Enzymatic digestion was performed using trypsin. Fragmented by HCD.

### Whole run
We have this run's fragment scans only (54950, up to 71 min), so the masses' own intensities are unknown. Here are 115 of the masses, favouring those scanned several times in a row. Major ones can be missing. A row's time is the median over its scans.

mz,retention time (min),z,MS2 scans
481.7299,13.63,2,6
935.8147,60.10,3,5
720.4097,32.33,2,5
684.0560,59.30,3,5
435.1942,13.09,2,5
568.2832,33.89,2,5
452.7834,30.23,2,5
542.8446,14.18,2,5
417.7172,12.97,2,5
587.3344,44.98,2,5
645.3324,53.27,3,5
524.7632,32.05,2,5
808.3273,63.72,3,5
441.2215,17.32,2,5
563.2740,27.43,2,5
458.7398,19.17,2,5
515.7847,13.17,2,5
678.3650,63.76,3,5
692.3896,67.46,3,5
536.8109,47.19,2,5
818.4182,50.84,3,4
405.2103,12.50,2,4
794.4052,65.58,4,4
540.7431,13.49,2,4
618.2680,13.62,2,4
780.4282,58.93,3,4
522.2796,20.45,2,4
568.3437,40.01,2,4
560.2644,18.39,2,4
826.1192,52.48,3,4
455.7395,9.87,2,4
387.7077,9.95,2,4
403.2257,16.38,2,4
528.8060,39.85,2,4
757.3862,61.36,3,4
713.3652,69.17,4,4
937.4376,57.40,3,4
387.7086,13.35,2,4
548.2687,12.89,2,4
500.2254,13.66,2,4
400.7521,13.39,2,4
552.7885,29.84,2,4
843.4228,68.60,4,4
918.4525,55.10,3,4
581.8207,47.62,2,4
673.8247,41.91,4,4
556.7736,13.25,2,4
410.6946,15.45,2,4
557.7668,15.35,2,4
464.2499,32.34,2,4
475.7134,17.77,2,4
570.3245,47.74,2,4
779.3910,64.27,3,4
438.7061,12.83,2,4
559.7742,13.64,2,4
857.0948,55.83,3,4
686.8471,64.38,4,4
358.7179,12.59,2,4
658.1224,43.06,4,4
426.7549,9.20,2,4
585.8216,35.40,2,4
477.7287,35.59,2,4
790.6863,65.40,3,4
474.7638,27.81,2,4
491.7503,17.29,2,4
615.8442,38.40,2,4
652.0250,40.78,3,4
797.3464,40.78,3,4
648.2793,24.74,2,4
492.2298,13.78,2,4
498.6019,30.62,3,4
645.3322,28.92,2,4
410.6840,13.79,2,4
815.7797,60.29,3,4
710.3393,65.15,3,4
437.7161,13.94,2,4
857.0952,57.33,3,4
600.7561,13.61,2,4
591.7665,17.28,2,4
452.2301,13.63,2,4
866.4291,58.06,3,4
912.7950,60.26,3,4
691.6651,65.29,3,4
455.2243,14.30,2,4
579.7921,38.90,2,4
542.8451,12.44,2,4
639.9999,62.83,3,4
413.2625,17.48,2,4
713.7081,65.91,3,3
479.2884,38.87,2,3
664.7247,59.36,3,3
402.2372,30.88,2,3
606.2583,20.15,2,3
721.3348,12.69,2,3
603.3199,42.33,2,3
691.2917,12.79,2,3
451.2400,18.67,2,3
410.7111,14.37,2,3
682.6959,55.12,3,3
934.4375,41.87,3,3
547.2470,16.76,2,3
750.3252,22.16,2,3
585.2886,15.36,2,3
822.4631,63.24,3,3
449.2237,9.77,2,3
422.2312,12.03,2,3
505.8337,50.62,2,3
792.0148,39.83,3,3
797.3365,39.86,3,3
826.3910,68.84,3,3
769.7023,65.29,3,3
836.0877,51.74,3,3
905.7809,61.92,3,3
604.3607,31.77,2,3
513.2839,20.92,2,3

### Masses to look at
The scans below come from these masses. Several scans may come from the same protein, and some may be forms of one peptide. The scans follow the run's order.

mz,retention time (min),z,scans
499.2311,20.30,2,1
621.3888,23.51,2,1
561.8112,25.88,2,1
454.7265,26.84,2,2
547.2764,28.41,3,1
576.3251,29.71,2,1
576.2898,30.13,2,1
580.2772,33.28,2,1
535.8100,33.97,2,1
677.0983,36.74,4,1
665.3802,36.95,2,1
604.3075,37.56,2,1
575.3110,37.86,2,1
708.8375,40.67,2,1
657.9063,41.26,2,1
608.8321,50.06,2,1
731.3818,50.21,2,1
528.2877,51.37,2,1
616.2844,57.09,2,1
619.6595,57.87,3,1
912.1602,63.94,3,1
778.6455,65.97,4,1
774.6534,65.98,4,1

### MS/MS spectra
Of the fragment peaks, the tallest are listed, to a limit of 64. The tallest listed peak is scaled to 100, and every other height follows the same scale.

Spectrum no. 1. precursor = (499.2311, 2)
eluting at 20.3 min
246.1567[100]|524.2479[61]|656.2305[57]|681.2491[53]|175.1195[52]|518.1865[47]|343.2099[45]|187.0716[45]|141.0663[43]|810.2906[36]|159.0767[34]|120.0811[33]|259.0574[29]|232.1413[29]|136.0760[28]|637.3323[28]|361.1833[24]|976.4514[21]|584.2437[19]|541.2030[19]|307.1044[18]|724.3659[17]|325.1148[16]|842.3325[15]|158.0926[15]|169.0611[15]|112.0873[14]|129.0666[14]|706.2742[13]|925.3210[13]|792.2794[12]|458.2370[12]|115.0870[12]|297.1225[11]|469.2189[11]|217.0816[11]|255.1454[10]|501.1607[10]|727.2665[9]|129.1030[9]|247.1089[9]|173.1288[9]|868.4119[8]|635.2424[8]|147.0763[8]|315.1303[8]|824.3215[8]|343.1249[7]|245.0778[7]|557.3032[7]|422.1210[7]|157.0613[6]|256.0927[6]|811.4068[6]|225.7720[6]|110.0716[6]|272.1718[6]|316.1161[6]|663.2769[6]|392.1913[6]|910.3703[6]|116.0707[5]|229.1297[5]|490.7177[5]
Peak annotations: 175.12 y1 | 246.16 y2 | 361.18 y3 | 524.25 y4 | 637.33 y5 | 724.37 y6 | 868.41 y8 | 187.07 b2 | 158.09 y1-NH3 | 229.13 y2-NH3 | 169.06 b2-H2O | 256.09 b3-H2O | 343.12 b4-H2O | 159.08 a2 | 490.72 p-NH3++ | 112.09 imm(R-NH3) | 136.08 imm(Y)
Ranking: {"EGSSLYDAR": "near certain"}

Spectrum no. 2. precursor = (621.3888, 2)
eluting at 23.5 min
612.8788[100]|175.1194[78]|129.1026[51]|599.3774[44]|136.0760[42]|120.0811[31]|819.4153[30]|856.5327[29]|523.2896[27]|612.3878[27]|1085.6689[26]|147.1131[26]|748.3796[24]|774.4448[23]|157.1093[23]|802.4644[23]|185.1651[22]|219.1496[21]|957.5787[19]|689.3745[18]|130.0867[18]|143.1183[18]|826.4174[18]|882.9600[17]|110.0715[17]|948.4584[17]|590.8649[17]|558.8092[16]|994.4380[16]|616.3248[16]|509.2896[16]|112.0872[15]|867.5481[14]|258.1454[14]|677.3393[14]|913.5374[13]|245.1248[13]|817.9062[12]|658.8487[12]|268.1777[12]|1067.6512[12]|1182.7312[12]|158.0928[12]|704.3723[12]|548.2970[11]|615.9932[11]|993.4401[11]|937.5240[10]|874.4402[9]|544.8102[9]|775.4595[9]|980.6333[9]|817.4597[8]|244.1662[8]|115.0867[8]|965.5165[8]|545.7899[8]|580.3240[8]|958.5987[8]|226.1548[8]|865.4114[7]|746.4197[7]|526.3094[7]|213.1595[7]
Peak annotations: 175.12 y1 | 856.53 y8 | 957.58 y9 | 1085.67 y10 | 867.55 b8 | 980.63 b9 | 1067.65 b10 | 157.11 y1-H2O | 158.09 y1-NH3 | 245.12 y2-NH3 | 268.18 b2-NH3 | 612.39 p-H2O++ | 612.88 p-NH3++ | 112.09 imm(R-NH3)
Ranking: {"RKTPSILALSR": "near certain"}

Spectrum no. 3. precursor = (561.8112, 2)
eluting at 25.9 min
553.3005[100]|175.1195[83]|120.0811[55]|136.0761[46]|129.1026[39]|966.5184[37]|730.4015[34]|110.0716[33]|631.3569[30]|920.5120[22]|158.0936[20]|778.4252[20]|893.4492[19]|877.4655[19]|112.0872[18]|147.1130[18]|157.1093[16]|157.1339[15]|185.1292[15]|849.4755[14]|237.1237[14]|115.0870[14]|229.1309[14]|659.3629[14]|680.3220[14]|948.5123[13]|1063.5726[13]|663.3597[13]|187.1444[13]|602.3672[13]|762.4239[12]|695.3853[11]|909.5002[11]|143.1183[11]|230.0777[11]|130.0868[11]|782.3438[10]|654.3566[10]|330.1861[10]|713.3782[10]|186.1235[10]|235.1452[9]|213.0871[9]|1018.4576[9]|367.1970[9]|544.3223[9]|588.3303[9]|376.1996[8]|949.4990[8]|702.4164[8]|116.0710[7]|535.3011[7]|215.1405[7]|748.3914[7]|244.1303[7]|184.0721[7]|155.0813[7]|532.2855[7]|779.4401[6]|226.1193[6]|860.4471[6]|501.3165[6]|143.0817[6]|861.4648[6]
Peak annotations: 175.12 y1 | 535.30 y5 | 663.36 y6 | 762.42 y7 | 909.50 y8 | 966.52 y9 | 588.33 b5 | 659.36 b6 | 330.19 b6++ | 730.40 b7 | 877.47 b8 | 948.51 b9 | 157.11 y1-H2O | 158.09 y1-NH3 | 229.13 y2-NH3 | 376.20 y3-NH3 | 949.50 y9-NH3 | 713.38 b7-NH3 | 860.45 b8-NH3 | 849.48 a8 | 920.51 a9 | 553.30 p-NH3++ | 115.09 AA-CO internal | 143.08 AA internal | 112.09 imm(R-NH3) | 120.08 imm(F)
Ranking: {"RGFVQAAFAR": "near certain"}

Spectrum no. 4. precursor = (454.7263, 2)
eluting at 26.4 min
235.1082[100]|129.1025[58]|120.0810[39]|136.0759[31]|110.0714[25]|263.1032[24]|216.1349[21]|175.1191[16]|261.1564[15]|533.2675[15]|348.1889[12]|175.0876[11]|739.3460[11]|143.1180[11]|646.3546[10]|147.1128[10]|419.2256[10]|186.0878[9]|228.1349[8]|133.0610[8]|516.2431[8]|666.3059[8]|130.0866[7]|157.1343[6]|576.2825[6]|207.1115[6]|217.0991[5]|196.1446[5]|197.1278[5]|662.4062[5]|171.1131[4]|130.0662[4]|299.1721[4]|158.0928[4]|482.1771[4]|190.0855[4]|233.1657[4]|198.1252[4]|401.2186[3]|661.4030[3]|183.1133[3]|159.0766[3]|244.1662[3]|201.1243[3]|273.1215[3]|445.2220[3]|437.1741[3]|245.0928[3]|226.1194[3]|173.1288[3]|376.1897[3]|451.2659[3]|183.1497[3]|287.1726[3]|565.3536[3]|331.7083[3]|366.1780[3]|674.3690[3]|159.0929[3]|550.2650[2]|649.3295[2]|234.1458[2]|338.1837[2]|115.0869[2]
Peak annotations: 133.06 y1 | 261.16 y2 | 348.19 y3 | 419.23 y4 | 533.27 y5 | 646.35 y6 | 263.10 b2 | 376.19 b3 | 401.22 y4-H2O | 516.24 y5-NH3 | 245.09 b2-H2O | 235.11 a2 | 158.09 NA-CO internal | 159.08 AS internal | 186.09 NA internal | 198.13 SK-H2O internal | 216.13 SK internal | 228.13 LN internal | 273.12 NAS internal | 287.17 ASK internal | 299.17 LNA internal | 120.08 imm(F)
Ranking: {"DFLNASKN": "very likely"}

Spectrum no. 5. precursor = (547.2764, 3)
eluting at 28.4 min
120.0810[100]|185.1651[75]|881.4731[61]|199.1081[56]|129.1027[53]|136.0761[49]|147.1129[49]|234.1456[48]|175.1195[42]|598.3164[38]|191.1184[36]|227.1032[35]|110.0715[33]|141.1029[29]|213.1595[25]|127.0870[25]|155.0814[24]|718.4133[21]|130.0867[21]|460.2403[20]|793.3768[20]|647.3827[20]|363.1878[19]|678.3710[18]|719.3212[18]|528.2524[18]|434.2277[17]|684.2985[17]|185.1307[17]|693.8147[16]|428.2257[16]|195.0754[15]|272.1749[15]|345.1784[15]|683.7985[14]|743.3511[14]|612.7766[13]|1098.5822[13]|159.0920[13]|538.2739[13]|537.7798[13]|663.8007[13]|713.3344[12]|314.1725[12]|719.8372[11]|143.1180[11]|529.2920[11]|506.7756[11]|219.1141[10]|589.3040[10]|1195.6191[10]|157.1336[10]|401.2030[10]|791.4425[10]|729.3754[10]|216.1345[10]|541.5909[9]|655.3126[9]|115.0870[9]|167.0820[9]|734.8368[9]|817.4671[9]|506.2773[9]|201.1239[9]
Peak annotations: 147.11 y1 | 234.15 y2 | 428.23 y4 | 678.37 y6 | 791.44 y7 | 506.28 y9++ | 1098.58 y10 | 1195.62 y11 | 598.32 y11++ | 219.11 b2 | 129.10 y1-H2O | 130.09 y1-NH3 | 216.13 y2-H2O | 589.30 y11-H2O++ | 191.12 a2 | 110.07 imm(H) | 120.08 imm(F) | 136.08 imm(Y) | 506.78 y9++ 13C
Ranking: {"FAPEPSGYLHIGHSK": "near certain"}

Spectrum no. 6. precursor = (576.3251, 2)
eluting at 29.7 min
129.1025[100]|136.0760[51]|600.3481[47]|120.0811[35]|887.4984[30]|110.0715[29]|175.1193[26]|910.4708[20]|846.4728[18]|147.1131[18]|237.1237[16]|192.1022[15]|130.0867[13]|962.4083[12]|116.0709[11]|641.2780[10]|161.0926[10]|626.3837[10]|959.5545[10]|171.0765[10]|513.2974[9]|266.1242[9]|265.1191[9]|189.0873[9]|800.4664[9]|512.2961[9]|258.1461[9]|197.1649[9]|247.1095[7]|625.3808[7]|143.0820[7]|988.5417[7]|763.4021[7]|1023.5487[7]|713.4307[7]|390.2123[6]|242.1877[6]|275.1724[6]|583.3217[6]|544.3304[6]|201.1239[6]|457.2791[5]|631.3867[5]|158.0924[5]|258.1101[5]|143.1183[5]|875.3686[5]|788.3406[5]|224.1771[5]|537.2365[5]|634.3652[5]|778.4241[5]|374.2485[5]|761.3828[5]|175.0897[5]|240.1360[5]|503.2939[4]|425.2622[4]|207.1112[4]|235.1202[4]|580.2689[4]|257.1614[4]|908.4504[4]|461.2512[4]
Peak annotations: 147.11 y1 | 275.17 y2 | 634.37 y5 | 763.40 y6 | 910.47 y7 | 1023.55 y8 | 242.19 b2 | 631.39 b5 | 778.42 b6 | 129.10 y1-H2O | 130.09 y1-NH3 | 257.16 y2-H2O | 258.15 y2-NH3 | 457.28 y4-CH4SO | 846.47 y7-CH4SO | 959.55 y8-CH4SO | 224.18 b2-H2O | 761.38 b6-NH3 | 544.33 p-CH4SO++ | 120.08 imm(F)
Ranking: {"KLFEIM(ox)VQK": "near certain"}

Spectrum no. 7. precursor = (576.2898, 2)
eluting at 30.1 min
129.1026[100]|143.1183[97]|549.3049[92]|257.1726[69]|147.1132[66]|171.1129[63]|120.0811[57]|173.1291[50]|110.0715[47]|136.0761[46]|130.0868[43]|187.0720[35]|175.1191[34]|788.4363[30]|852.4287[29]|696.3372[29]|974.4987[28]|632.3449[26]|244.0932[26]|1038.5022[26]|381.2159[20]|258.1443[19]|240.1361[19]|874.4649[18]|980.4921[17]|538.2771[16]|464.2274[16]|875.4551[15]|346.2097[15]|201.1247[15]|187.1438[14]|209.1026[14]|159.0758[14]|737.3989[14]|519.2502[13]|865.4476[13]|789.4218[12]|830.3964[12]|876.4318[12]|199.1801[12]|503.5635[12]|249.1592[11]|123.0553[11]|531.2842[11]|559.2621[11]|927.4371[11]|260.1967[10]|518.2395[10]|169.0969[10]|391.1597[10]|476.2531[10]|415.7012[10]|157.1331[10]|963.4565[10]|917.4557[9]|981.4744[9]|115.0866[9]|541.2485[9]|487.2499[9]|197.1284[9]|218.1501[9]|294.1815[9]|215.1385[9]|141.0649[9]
Peak annotations: 147.11 y1 | 294.18 y2 | 381.22 y3 | 549.30 y5 | 696.34 y6 | 852.43 y8 | 981.47 y9 | 1038.50 y10 | 171.11 b2 | 129.10 y1-H2O | 130.09 y1-NH3 | 632.34 y6-CH4SO | 788.44 y8-CH4SO | 963.46 y9-H2O | 974.50 y10-CH4SO | 143.12 a2 | 244.09 GEG internal | 120.08 imm(F)
Ranking: {"LGEGVM(ox)PASFK": "near certain"}

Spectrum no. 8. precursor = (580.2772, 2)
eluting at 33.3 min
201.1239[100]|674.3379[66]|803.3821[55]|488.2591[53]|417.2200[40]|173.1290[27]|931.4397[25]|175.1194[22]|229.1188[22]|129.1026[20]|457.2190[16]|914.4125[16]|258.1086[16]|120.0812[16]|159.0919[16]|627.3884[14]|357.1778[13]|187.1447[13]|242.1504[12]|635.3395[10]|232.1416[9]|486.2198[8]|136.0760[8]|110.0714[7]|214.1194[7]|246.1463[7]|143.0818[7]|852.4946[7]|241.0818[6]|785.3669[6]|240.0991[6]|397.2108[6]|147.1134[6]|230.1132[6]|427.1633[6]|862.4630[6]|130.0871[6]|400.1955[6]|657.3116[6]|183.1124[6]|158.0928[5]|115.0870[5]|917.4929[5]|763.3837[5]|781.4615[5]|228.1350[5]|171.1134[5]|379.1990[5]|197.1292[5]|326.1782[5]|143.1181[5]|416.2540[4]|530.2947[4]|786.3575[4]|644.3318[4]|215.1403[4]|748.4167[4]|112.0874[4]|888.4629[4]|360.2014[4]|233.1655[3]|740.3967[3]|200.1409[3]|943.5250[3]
Peak annotations: 175.12 y1 | 232.14 y2 | 360.20 y3 | 417.22 y4 | 488.26 y5 | 674.34 y6 | 803.38 y7 | 931.44 y8 | 229.12 b2 | 357.18 b3 | 486.22 b4 | 158.09 y1-NH3 | 400.20 y4-NH3 | 657.31 y6-NH3 | 785.37 y7-H2O | 786.36 y7-NH3 | 914.41 y8-NH3 | 457.22 y8-H2O++ | 201.12 a2 | 230.11 QE-CO internal | 240.10 QE-H2O internal | 242.15 LQ internal | 258.11 QE internal | 112.09 imm(R-NH3) | 159.09 imm(W)
Ranking: {"DLQEWAGQGR": "near certain"}

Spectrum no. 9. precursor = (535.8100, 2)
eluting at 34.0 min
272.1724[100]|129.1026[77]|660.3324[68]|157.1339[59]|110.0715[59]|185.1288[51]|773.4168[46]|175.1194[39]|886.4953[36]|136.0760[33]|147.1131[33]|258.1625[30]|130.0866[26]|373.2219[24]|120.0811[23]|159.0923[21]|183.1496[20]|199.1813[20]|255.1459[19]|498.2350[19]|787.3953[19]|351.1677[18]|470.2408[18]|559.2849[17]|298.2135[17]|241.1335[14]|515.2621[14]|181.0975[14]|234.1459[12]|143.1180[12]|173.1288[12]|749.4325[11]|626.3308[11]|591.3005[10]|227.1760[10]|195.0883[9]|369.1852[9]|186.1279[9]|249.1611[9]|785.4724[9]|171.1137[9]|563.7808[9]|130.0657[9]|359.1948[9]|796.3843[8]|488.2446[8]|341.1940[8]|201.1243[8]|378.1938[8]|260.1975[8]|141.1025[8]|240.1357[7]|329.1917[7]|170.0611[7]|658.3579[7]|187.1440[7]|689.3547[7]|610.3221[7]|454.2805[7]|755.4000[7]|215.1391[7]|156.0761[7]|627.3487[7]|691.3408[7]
Peak annotations: 175.12 y1 | 272.17 y2 | 373.22 y3 | 488.24 y4 | 559.28 y5 | 660.33 y6 | 773.42 y7 | 886.50 y8 | 185.13 b2 | 298.21 b3 | 255.15 y2-NH3 | 470.24 y4-H2O | 755.40 y7-H2O | 157.13 a2 | 187.14 LT-CO internal | 199.18 II-CO internal | 215.14 LT internal | 227.18 II internal
Ranking: {"AIILTADTPR": "very likely"}

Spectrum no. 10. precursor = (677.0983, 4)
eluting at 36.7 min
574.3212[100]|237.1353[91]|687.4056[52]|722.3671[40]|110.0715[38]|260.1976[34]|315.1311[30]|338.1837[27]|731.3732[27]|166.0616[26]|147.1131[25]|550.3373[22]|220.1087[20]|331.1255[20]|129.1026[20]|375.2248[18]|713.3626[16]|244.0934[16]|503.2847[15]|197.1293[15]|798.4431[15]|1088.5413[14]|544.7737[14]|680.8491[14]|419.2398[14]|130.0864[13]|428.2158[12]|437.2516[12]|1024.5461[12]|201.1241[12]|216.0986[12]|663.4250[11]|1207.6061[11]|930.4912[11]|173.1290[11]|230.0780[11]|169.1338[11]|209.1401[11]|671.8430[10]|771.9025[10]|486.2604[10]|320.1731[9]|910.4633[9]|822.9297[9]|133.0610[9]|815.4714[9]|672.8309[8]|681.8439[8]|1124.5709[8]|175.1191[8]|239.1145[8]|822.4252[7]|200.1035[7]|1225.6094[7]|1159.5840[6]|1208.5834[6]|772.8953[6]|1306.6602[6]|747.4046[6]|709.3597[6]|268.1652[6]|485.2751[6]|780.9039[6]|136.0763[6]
Peak annotations: 147.11 y1 | 260.20 y2 | 375.22 y3 | 503.28 y4 | 574.32 y5 | 687.41 y6 | 815.47 y7 | 930.49 y8 | 237.14 b2 | 338.18 b3 | 437.25 b4 | 550.34 b5 | 663.43 b6 | 680.85 b12++ | 731.37 b13++ | 780.90 b14++ | 129.10 y1-H2O | 130.09 y1-NH3 | 485.28 y4-H2O | 486.26 y4-NH3 | 798.44 y7-NH3 | 320.17 b3-H2O | 419.24 b4-H2O | 671.84 b12-H2O++ | 722.37 b13-H2O++ | 771.90 b14-H2O++ | 822.43 b15-H2O++ | 209.14 a2 | 173.13 TV-CO internal | 200.10 AQ internal | 201.12 TV internal | 216.10 TN internal | 230.08 ND internal | 239.11 HT internal | 244.09 DQ internal | 315.13 AQD internal | 331.13 TND internal | 428.22 DQIA internal | 110.07 imm(H) | 822.93 b15-H2O++ 13C
Ranking: {"VHTVLISTQHDETVTNDQIAQDLK": "near certain"}

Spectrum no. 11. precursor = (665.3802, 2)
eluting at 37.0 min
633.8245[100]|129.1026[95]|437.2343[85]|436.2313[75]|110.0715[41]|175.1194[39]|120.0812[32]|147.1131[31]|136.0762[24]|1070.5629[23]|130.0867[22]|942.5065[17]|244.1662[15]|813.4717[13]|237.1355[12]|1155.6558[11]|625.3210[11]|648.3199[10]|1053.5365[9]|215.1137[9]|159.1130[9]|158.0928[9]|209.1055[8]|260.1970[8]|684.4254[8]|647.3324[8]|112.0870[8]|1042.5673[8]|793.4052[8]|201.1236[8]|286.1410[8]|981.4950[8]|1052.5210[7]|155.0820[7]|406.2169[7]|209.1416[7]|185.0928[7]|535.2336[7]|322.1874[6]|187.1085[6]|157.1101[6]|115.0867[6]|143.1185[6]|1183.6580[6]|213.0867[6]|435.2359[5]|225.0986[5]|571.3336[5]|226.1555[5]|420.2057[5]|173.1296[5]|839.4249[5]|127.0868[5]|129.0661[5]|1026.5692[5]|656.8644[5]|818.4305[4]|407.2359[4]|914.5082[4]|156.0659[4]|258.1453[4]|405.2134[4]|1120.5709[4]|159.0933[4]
Peak annotations: 147.11 y1 | 260.20 y2 | 1026.57 y9 | 571.33 b5 | 684.43 b6 | 813.47 b7 | 407.24 b7++ | 942.51 b8 | 1070.56 b9 | 1183.66 b10 | 129.10 y1-H2O | 130.09 y1-NH3 | 1155.66 y10-H2O | 1053.54 b9-NH3 | 914.51 a8 | 1042.57 a9 | 656.86 p-NH3++ | 112.09 imm(R-NH3) | 120.08 imm(F)
Ranking: {"RFPIGLEEQIK": "near certain"}

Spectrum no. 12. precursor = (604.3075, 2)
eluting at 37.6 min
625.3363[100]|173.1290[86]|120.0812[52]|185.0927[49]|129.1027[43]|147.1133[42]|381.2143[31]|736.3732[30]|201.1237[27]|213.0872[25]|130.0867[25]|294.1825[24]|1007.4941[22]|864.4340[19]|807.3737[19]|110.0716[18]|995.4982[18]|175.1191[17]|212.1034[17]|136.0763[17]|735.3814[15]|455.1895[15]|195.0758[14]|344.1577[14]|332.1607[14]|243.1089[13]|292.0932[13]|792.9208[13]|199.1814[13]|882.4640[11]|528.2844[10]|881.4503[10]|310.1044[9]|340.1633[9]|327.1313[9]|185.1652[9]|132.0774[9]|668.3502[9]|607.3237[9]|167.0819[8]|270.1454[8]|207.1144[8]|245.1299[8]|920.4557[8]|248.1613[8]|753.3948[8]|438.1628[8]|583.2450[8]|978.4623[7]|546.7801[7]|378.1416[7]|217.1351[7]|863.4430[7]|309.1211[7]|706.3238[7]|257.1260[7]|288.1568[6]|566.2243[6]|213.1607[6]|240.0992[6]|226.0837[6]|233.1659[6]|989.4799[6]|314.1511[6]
Peak annotations: 147.11 y1 | 248.16 y2 | 706.32 y6 | 807.37 y7 | 920.46 y8 | 1007.49 y9 | 201.12 b2 | 288.16 b3 | 129.10 y1-H2O | 130.09 y1-NH3 | 989.48 y9-H2O | 270.15 b3-H2O | 173.13 a2
Ranking: {"SLSLTDDDLTK": "near certain"}

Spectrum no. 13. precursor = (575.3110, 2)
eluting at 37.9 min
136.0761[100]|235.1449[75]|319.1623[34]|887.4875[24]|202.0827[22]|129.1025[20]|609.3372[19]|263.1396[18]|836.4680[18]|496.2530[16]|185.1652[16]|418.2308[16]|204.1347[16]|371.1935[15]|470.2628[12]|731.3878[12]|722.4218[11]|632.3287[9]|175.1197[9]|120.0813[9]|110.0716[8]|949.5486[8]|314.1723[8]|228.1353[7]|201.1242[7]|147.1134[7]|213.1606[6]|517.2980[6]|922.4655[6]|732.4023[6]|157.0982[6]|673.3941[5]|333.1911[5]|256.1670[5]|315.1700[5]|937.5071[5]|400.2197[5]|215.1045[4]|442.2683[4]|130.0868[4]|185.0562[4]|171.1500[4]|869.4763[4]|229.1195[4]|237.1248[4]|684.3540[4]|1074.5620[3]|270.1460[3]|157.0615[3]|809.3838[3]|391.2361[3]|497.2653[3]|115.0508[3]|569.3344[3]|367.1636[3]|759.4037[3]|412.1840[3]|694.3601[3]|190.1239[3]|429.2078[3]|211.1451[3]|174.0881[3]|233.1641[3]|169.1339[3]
Peak annotations: 147.11 y1 | 204.13 y2 | 319.16 y3 | 418.23 y4 | 517.30 y5 | 632.33 y6 | 731.39 y7 | 887.49 y9 | 263.14 b2 | 732.40 b7 | 129.10 y1-H2O | 130.09 y1-NH3 | 400.22 y4-H2O | 869.48 y9-H2O | 235.14 a2 | 157.10 VG internal | 215.10 VD internal | 256.17 VGV internal | 314.17 VVD internal | 371.19 GVVD internal | 136.08 imm(Y)
Ranking: {"YVGVVDVVN(deam)GK": "near certain"}

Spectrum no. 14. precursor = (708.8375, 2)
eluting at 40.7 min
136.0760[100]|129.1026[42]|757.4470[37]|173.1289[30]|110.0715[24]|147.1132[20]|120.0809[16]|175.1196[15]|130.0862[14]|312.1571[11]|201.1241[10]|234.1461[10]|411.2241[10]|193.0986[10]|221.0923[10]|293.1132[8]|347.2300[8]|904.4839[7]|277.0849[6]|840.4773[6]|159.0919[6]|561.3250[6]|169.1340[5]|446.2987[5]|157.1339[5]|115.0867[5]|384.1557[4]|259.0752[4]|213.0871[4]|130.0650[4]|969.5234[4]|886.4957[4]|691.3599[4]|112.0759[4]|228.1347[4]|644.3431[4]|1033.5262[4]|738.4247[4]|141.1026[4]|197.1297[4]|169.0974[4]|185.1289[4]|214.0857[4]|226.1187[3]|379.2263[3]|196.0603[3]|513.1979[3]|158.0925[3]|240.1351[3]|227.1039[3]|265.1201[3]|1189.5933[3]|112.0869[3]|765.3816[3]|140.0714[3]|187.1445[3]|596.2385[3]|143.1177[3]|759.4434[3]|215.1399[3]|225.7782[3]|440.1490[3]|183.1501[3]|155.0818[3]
Peak annotations: 147.11 y1 | 234.15 y2 | 347.23 y3 | 446.30 y4 | 561.33 y5 | 757.45 y7 | 379.23 y7++ | 904.48 y8 | 1033.53 y9 | 221.09 b2 | 384.16 b3 | 513.20 b4 | 129.10 y1-H2O | 130.09 y1-NH3 | 969.52 y9-CH4SO | 596.24 b5-CH4SO | 193.10 a2 | 169.13 PV-CO internal | 173.13 LS-CO internal | 197.13 PV internal | 201.12 LS internal | 259.08 EM(ox)-H2O internal | 265.12 YE-CO internal | 277.08 EM(ox) internal | 293.11 YE internal | 312.16 PVD internal | 411.22 PVDV internal | 440.15 YEM(ox) internal | 136.08 imm(Y)
Ranking: {"YGYEM(ox)PVDVLSK": "near certain"}

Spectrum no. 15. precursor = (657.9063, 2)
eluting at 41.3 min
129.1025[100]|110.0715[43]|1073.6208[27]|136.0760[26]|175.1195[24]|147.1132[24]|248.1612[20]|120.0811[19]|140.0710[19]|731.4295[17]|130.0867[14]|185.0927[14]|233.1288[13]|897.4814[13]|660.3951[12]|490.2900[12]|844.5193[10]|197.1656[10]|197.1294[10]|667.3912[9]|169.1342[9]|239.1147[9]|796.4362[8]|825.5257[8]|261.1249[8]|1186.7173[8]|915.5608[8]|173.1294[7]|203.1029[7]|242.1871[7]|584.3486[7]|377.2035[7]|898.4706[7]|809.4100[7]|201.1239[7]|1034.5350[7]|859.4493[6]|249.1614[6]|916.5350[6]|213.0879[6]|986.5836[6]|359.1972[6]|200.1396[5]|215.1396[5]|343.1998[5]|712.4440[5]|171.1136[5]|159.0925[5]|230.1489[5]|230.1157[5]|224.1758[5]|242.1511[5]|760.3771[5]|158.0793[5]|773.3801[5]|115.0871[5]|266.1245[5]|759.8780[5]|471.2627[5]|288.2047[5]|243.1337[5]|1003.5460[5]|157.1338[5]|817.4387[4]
Peak annotations: 147.11 y1 | 248.16 y2 | 377.20 y3 | 490.29 y4 | 660.40 y6 | 731.43 y7 | 844.52 y8 | 915.56 y9 | 986.58 y10 | 1073.62 y11 | 1186.72 y12 | 242.19 b2 | 712.44 b8 | 825.53 b9 | 129.10 y1-H2O | 130.09 y1-NH3 | 230.15 y2-H2O | 359.20 y3-H2O | 224.18 b2-H2O | 230.12 SAA internal | 242.15 IAG internal | 343.20 LSAA internal
Ranking: {"KLSAAIAGILETK": "near certain"}

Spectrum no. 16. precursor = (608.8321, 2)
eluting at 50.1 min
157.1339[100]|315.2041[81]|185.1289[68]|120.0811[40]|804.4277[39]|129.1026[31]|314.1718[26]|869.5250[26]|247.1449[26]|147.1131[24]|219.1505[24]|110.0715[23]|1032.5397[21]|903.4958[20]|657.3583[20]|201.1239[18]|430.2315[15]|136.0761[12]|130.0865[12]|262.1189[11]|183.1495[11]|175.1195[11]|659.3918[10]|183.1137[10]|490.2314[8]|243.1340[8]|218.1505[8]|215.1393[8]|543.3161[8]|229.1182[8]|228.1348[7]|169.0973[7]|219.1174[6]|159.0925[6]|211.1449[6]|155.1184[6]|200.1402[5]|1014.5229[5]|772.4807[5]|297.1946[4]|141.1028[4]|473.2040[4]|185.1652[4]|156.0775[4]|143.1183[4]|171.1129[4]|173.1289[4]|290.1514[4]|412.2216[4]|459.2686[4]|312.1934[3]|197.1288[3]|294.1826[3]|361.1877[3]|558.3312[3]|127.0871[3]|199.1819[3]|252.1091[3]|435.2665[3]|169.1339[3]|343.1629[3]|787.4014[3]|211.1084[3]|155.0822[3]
Peak annotations: 147.11 y1 | 218.15 y2 | 315.20 y3 | 430.23 y4 | 543.32 y5 | 657.36 y6 | 804.43 y7 | 903.50 y8 | 1032.54 y9 | 185.13 b2 | 314.17 b3 | 129.10 y1-H2O | 130.09 y1-NH3 | 200.14 y2-H2O | 201.12 y2-NH3 | 297.19 y3-H2O | 412.22 y4-H2O | 787.40 y7-NH3 | 1014.52 y9-H2O | 157.13 a2 | 141.10 PA-CO internal | 169.10 PA internal | 211.11 EV-H2O internal | 215.14 LE-CO internal | 219.15 VF-CO internal | 228.13 NL internal | 229.12 EV internal | 243.13 LE internal | 247.14 VF internal | 262.12 FN internal | 343.16 NLD internal | 361.19 VFN internal | 490.23 EVFN internal | 120.08 imm(F)
Ranking: {"ALEVFNLDPAK": "near certain"}

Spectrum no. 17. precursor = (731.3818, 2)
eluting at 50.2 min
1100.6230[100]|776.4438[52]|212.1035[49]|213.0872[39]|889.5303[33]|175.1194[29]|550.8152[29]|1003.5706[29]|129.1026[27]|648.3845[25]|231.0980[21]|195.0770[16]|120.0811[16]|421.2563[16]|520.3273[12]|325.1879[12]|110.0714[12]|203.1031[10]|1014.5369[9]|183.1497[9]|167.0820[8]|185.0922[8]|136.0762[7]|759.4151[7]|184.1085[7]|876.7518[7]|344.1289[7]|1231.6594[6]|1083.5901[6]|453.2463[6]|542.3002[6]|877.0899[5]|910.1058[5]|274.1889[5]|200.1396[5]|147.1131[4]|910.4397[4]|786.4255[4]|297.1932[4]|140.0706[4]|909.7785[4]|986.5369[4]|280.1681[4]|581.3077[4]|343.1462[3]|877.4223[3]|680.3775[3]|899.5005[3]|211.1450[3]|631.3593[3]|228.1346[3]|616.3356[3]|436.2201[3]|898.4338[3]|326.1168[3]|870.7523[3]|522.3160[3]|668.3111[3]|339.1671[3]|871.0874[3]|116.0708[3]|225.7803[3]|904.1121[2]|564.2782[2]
Peak annotations: 175.12 y1 | 274.19 y2 | 421.26 y3 | 520.33 y4 | 648.38 y5 | 776.44 y6 | 889.53 y7 | 1003.57 y8 | 1100.62 y9 | 550.82 y9++ | 1231.66 y10 | 616.34 y10++ | 231.10 b2 | 631.36 y5-NH3 | 759.42 y6-NH3 | 986.54 y8-NH3 | 1083.59 y9-NH3 | 542.30 y9-NH3++ | 213.09 b2-H2O | 344.13 b3-H2O | 668.31 b6-H2O | 203.10 a2 | 184.11 PN-CO internal | 200.14 NI-CO internal | 212.10 PN internal | 228.13 NI internal | 325.19 PNI internal | 343.15 MPN internal | 453.25 PNIQ internal | 581.31 PNIQQ internal | 680.38 PNIQQV internal | 120.08 imm(F)
Ranking: {"ETMPNIQQVFVR": "near certain"}

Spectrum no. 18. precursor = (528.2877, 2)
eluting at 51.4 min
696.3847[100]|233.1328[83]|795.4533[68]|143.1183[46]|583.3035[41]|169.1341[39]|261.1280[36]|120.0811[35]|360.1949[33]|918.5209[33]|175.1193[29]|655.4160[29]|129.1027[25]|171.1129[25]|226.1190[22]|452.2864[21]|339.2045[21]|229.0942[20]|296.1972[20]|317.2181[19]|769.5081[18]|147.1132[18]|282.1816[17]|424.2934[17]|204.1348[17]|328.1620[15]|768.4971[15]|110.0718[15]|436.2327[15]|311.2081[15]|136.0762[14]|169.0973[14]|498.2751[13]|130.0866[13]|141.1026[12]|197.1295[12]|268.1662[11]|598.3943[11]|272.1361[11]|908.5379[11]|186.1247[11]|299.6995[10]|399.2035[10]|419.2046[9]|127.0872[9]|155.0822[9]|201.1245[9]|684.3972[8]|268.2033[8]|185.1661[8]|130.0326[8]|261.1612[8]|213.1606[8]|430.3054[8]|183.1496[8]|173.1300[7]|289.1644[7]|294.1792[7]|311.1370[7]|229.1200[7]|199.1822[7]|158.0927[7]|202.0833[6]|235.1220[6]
Peak annotations: 175.12 y1 | 289.16 y2 | 436.23 y3 | 583.30 y4 | 696.38 y5 | 795.45 y6 | 908.54 y7 | 261.13 b2 | 360.19 b3 | 158.09 y1-NH3 | 272.14 y2-NH3 | 419.20 y3-NH3 | 197.13 b2-CH4SO | 296.20 b3-CH4SO | 233.13 a2 | 120.08 imm(F)
Ranking: {"M(ox)LVLFFNR": "near certain"}

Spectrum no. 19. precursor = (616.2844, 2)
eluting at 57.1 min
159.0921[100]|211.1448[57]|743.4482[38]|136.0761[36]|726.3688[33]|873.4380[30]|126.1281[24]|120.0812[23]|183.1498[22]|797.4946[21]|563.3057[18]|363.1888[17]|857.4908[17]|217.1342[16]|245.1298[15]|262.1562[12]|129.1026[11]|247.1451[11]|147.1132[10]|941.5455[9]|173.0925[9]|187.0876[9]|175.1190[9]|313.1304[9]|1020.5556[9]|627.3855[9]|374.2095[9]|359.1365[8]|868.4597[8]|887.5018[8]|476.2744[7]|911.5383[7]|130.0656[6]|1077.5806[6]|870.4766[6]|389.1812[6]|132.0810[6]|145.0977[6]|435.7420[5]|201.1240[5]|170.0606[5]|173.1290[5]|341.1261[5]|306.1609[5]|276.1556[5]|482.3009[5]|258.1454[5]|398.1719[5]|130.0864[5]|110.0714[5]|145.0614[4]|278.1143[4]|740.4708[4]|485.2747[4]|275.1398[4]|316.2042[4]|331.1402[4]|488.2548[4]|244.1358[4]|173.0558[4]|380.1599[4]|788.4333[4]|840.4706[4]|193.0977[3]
Peak annotations: 147.11 y1 | 276.16 y2 | 363.19 y3 | 476.27 y4 | 563.31 y5 | 726.37 y6 | 873.44 y7 | 173.06 b2 | 359.14 b3 | 129.10 y1-H2O | 130.09 y1-NH3 | 258.15 y2-H2O | 341.13 b3-H2O | 145.06 a2 | 331.14 a3 | 173.13 SL-CO internal | 201.12 SL internal | 380.16 FYS-H2O internal | 398.17 FYS internal | 120.08 imm(F) | 136.08 imm(Y) | 159.09 imm(W)
Ranking: {"N(deam)GWFYSLSEK": "near certain"}

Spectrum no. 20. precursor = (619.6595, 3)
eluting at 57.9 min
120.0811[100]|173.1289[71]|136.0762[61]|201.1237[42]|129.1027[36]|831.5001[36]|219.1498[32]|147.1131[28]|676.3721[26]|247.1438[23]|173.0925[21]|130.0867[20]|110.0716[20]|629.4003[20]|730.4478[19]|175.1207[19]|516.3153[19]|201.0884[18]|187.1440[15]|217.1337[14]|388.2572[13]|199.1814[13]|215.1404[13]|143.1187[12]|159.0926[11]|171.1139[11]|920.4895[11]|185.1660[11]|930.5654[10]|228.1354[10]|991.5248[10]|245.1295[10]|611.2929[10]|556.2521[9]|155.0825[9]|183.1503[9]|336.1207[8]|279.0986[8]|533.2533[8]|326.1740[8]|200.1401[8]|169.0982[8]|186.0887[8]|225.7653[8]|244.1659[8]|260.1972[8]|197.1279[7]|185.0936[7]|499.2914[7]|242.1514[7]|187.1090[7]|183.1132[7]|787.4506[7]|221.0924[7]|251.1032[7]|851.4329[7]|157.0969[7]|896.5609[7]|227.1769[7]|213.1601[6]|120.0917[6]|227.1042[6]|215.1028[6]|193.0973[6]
Peak annotations: 147.11 y1 | 260.20 y2 | 388.26 y4 | 516.32 y5 | 629.40 y6 | 730.45 y7 | 831.50 y8 | 930.57 y9 | 201.12 b2 | 129.10 y1-H2O | 130.09 y1-NH3 | 499.29 y5-NH3 | 183.11 b2-H2O | 173.13 a2 | 242.15 GAL internal | 336.12 DYG internal | 136.08 imm(Y)
Ranking: {"SLVDYGYEVTTIQGALK": "near certain"}

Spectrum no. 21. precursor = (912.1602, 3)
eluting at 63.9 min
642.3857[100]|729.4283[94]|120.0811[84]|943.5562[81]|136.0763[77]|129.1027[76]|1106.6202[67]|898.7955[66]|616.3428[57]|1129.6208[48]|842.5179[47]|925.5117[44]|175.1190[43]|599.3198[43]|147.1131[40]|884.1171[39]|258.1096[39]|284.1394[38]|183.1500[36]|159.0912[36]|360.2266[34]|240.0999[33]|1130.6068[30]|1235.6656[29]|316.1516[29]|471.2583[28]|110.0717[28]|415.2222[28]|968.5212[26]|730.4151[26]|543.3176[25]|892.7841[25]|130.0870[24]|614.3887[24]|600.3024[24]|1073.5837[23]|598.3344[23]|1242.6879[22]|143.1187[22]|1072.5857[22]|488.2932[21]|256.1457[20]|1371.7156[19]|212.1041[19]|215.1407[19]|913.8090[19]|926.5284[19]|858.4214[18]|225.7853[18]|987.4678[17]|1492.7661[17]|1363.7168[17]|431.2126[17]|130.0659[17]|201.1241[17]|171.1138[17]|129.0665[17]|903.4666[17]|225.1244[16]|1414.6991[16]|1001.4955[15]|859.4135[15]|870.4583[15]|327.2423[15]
Peak annotations: 147.11 y1 | 360.23 y3 | 616.34 y5 | 729.43 y6 | 842.52 y7 | 943.56 y8 | 1106.62 y9 | 1235.67 y10 | 1363.72 y11 | 1492.77 y12 | 327.24 b3 | 543.32 b5 | 642.39 b6 | 925.51 b8 | 1072.59 b9 | 1129.62 b10 | 1242.69 b11 | 1371.72 b12 | 129.10 y1-H2O | 130.09 y1-NH3 | 471.26 y4-NH3 | 599.32 y5-NH3 | 926.53 y8-NH3 | 614.39 a6 | 143.12 GI-CO internal | 171.11 GI internal | 215.14 TL internal | 240.10 EQ-H2O internal | 256.15 PW-CO internal | 258.11 EQ internal | 284.14 PW internal | 316.15 VSE internal | 415.22 VVSE internal | 120.08 imm(F) | 136.08 imm(Y) | 159.09 imm(W) | 1073.58 b9 13C
Ranking: {"KVVSEVPWFGIEQEYTLLQQNVK": "very likely"}

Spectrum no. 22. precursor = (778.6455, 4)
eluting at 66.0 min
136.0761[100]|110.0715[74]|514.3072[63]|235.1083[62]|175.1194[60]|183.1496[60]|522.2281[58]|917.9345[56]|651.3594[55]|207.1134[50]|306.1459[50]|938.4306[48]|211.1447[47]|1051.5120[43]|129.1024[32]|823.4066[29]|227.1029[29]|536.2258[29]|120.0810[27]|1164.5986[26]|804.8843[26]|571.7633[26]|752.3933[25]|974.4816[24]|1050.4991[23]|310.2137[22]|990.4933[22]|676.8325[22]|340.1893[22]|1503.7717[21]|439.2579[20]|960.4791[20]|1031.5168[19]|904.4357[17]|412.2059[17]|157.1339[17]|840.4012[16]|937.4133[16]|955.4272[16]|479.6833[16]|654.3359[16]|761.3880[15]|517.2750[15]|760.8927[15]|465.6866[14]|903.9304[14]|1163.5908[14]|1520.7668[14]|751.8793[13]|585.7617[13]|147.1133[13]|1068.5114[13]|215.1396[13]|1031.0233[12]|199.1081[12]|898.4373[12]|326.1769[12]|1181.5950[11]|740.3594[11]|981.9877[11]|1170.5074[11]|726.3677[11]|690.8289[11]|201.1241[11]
Peak annotations: 175.12 y1 | 514.31 y4 | 651.36 y5 | 326.18 y5++ | 823.41 y7 | 412.21 y7++ | 938.43 y8 | 1051.51 y9 | 1164.60 y10 | 1503.77 y13 | 752.39 y13++ | 898.44 y24+++ | 235.11 b2 | 306.15 b3 | 1170.51 b11 | 207.11 a2 | 183.15 PI-CO internal | 199.11 EP-CO internal | 201.12 IS internal | 211.14 PI internal | 227.10 EP internal | 310.21 LVP internal | 439.26 PIVE internal | 110.07 imm(H) | 136.08 imm(Y)
Ranking: {"YAAISQDNGLVPIVEPEILLDGDHPIER, carrying a potassium ion in place of a proton (+37.956 Da) at an undetermined site": "toss-up"}

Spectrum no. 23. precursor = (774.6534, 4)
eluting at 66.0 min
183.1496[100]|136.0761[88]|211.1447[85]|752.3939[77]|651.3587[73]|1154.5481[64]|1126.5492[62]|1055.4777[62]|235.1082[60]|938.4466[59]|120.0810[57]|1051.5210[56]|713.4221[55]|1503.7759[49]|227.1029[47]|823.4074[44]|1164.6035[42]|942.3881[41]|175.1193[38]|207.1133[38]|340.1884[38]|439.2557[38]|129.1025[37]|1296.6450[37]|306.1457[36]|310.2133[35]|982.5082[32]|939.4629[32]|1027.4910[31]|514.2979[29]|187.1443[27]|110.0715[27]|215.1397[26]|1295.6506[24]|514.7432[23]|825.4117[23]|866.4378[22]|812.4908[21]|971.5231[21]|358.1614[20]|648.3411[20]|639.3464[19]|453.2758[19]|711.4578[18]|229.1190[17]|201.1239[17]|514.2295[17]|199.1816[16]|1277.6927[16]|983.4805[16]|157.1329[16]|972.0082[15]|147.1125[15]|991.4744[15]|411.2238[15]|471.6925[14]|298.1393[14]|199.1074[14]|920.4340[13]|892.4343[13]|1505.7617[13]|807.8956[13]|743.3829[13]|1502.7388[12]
Peak annotations: 175.12 y1 | 514.30 y4 | 651.36 y5 | 823.41 y7 | 1051.52 y9 | 1164.60 y10 | 1277.69 y11 | 639.35 y11++ | 1503.78 y13 | 752.39 y13++ | 971.52 y17++ | 1295.65 y23++ | 235.11 b2 | 306.15 b3 | 942.39 b9 | 1055.48 b10 | 1154.55 b11 | 920.43 y8-H2O | 743.38 y13-H2O++ | 207.11 a2 | 1027.49 a10 | 1126.55 a11 | 183.15 PI-CO internal | 199.11 EP-CO internal | 201.12 IS internal | 211.14 PI internal | 227.10 EP internal | 229.12 VE internal | 310.21 LVP internal | 340.19 PEI internal | 439.26 PIVE internal | 110.07 imm(H) | 136.08 imm(Y)
Ranking: {"YAAISQDNGLVPIVEPEILLDGDHPIER + a sodium ion in place of a proton (+21.982 Da) (site open)": "very likely"}

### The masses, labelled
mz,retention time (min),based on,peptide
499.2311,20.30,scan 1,EGSSLYDAR
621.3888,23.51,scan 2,RKTPSILALSR
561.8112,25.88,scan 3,RGFVQAAFAR
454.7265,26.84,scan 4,DFLNASKN
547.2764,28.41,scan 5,FAPEPSGYLHIGHSK
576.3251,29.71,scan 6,KLFEIM(ox)VQK
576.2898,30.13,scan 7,LGEGVM(ox)PASFK
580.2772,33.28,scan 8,DLQEWAGQGR
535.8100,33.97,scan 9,AIILTADTPR
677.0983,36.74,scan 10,VHTVLISTQHDETVTNDQIAQDLK
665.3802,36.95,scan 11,RFPIGLEEQIK
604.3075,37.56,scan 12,SLSLTDDDLTK
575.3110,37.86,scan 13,YVGVVDVVN(deam)GK
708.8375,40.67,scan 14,YGYEM(ox)PVDVLSK
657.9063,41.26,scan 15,KLSAAIAGILETK
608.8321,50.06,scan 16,ALEVFNLDPAK
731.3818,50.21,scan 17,ETMPNIQQVFVR
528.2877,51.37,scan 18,M(ox)LVLFFNR
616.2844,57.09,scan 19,N(deam)GWFYSLSEK
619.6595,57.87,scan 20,SLVDYGYEVTTIQGALK
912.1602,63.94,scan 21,KVVSEVPWFGIEQEYTLLQQNVK
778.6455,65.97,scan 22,YAAISQDNGLVPIVEPEILLDGDHPIER with a potassium ion in place of a proton (+37.956 Da); the site is not settled (only a guess)
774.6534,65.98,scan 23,YAAISQDNGLVPIVEPEILLDGDHPIER + a sodium ion in place of a proton (+21.982 Da) (site open)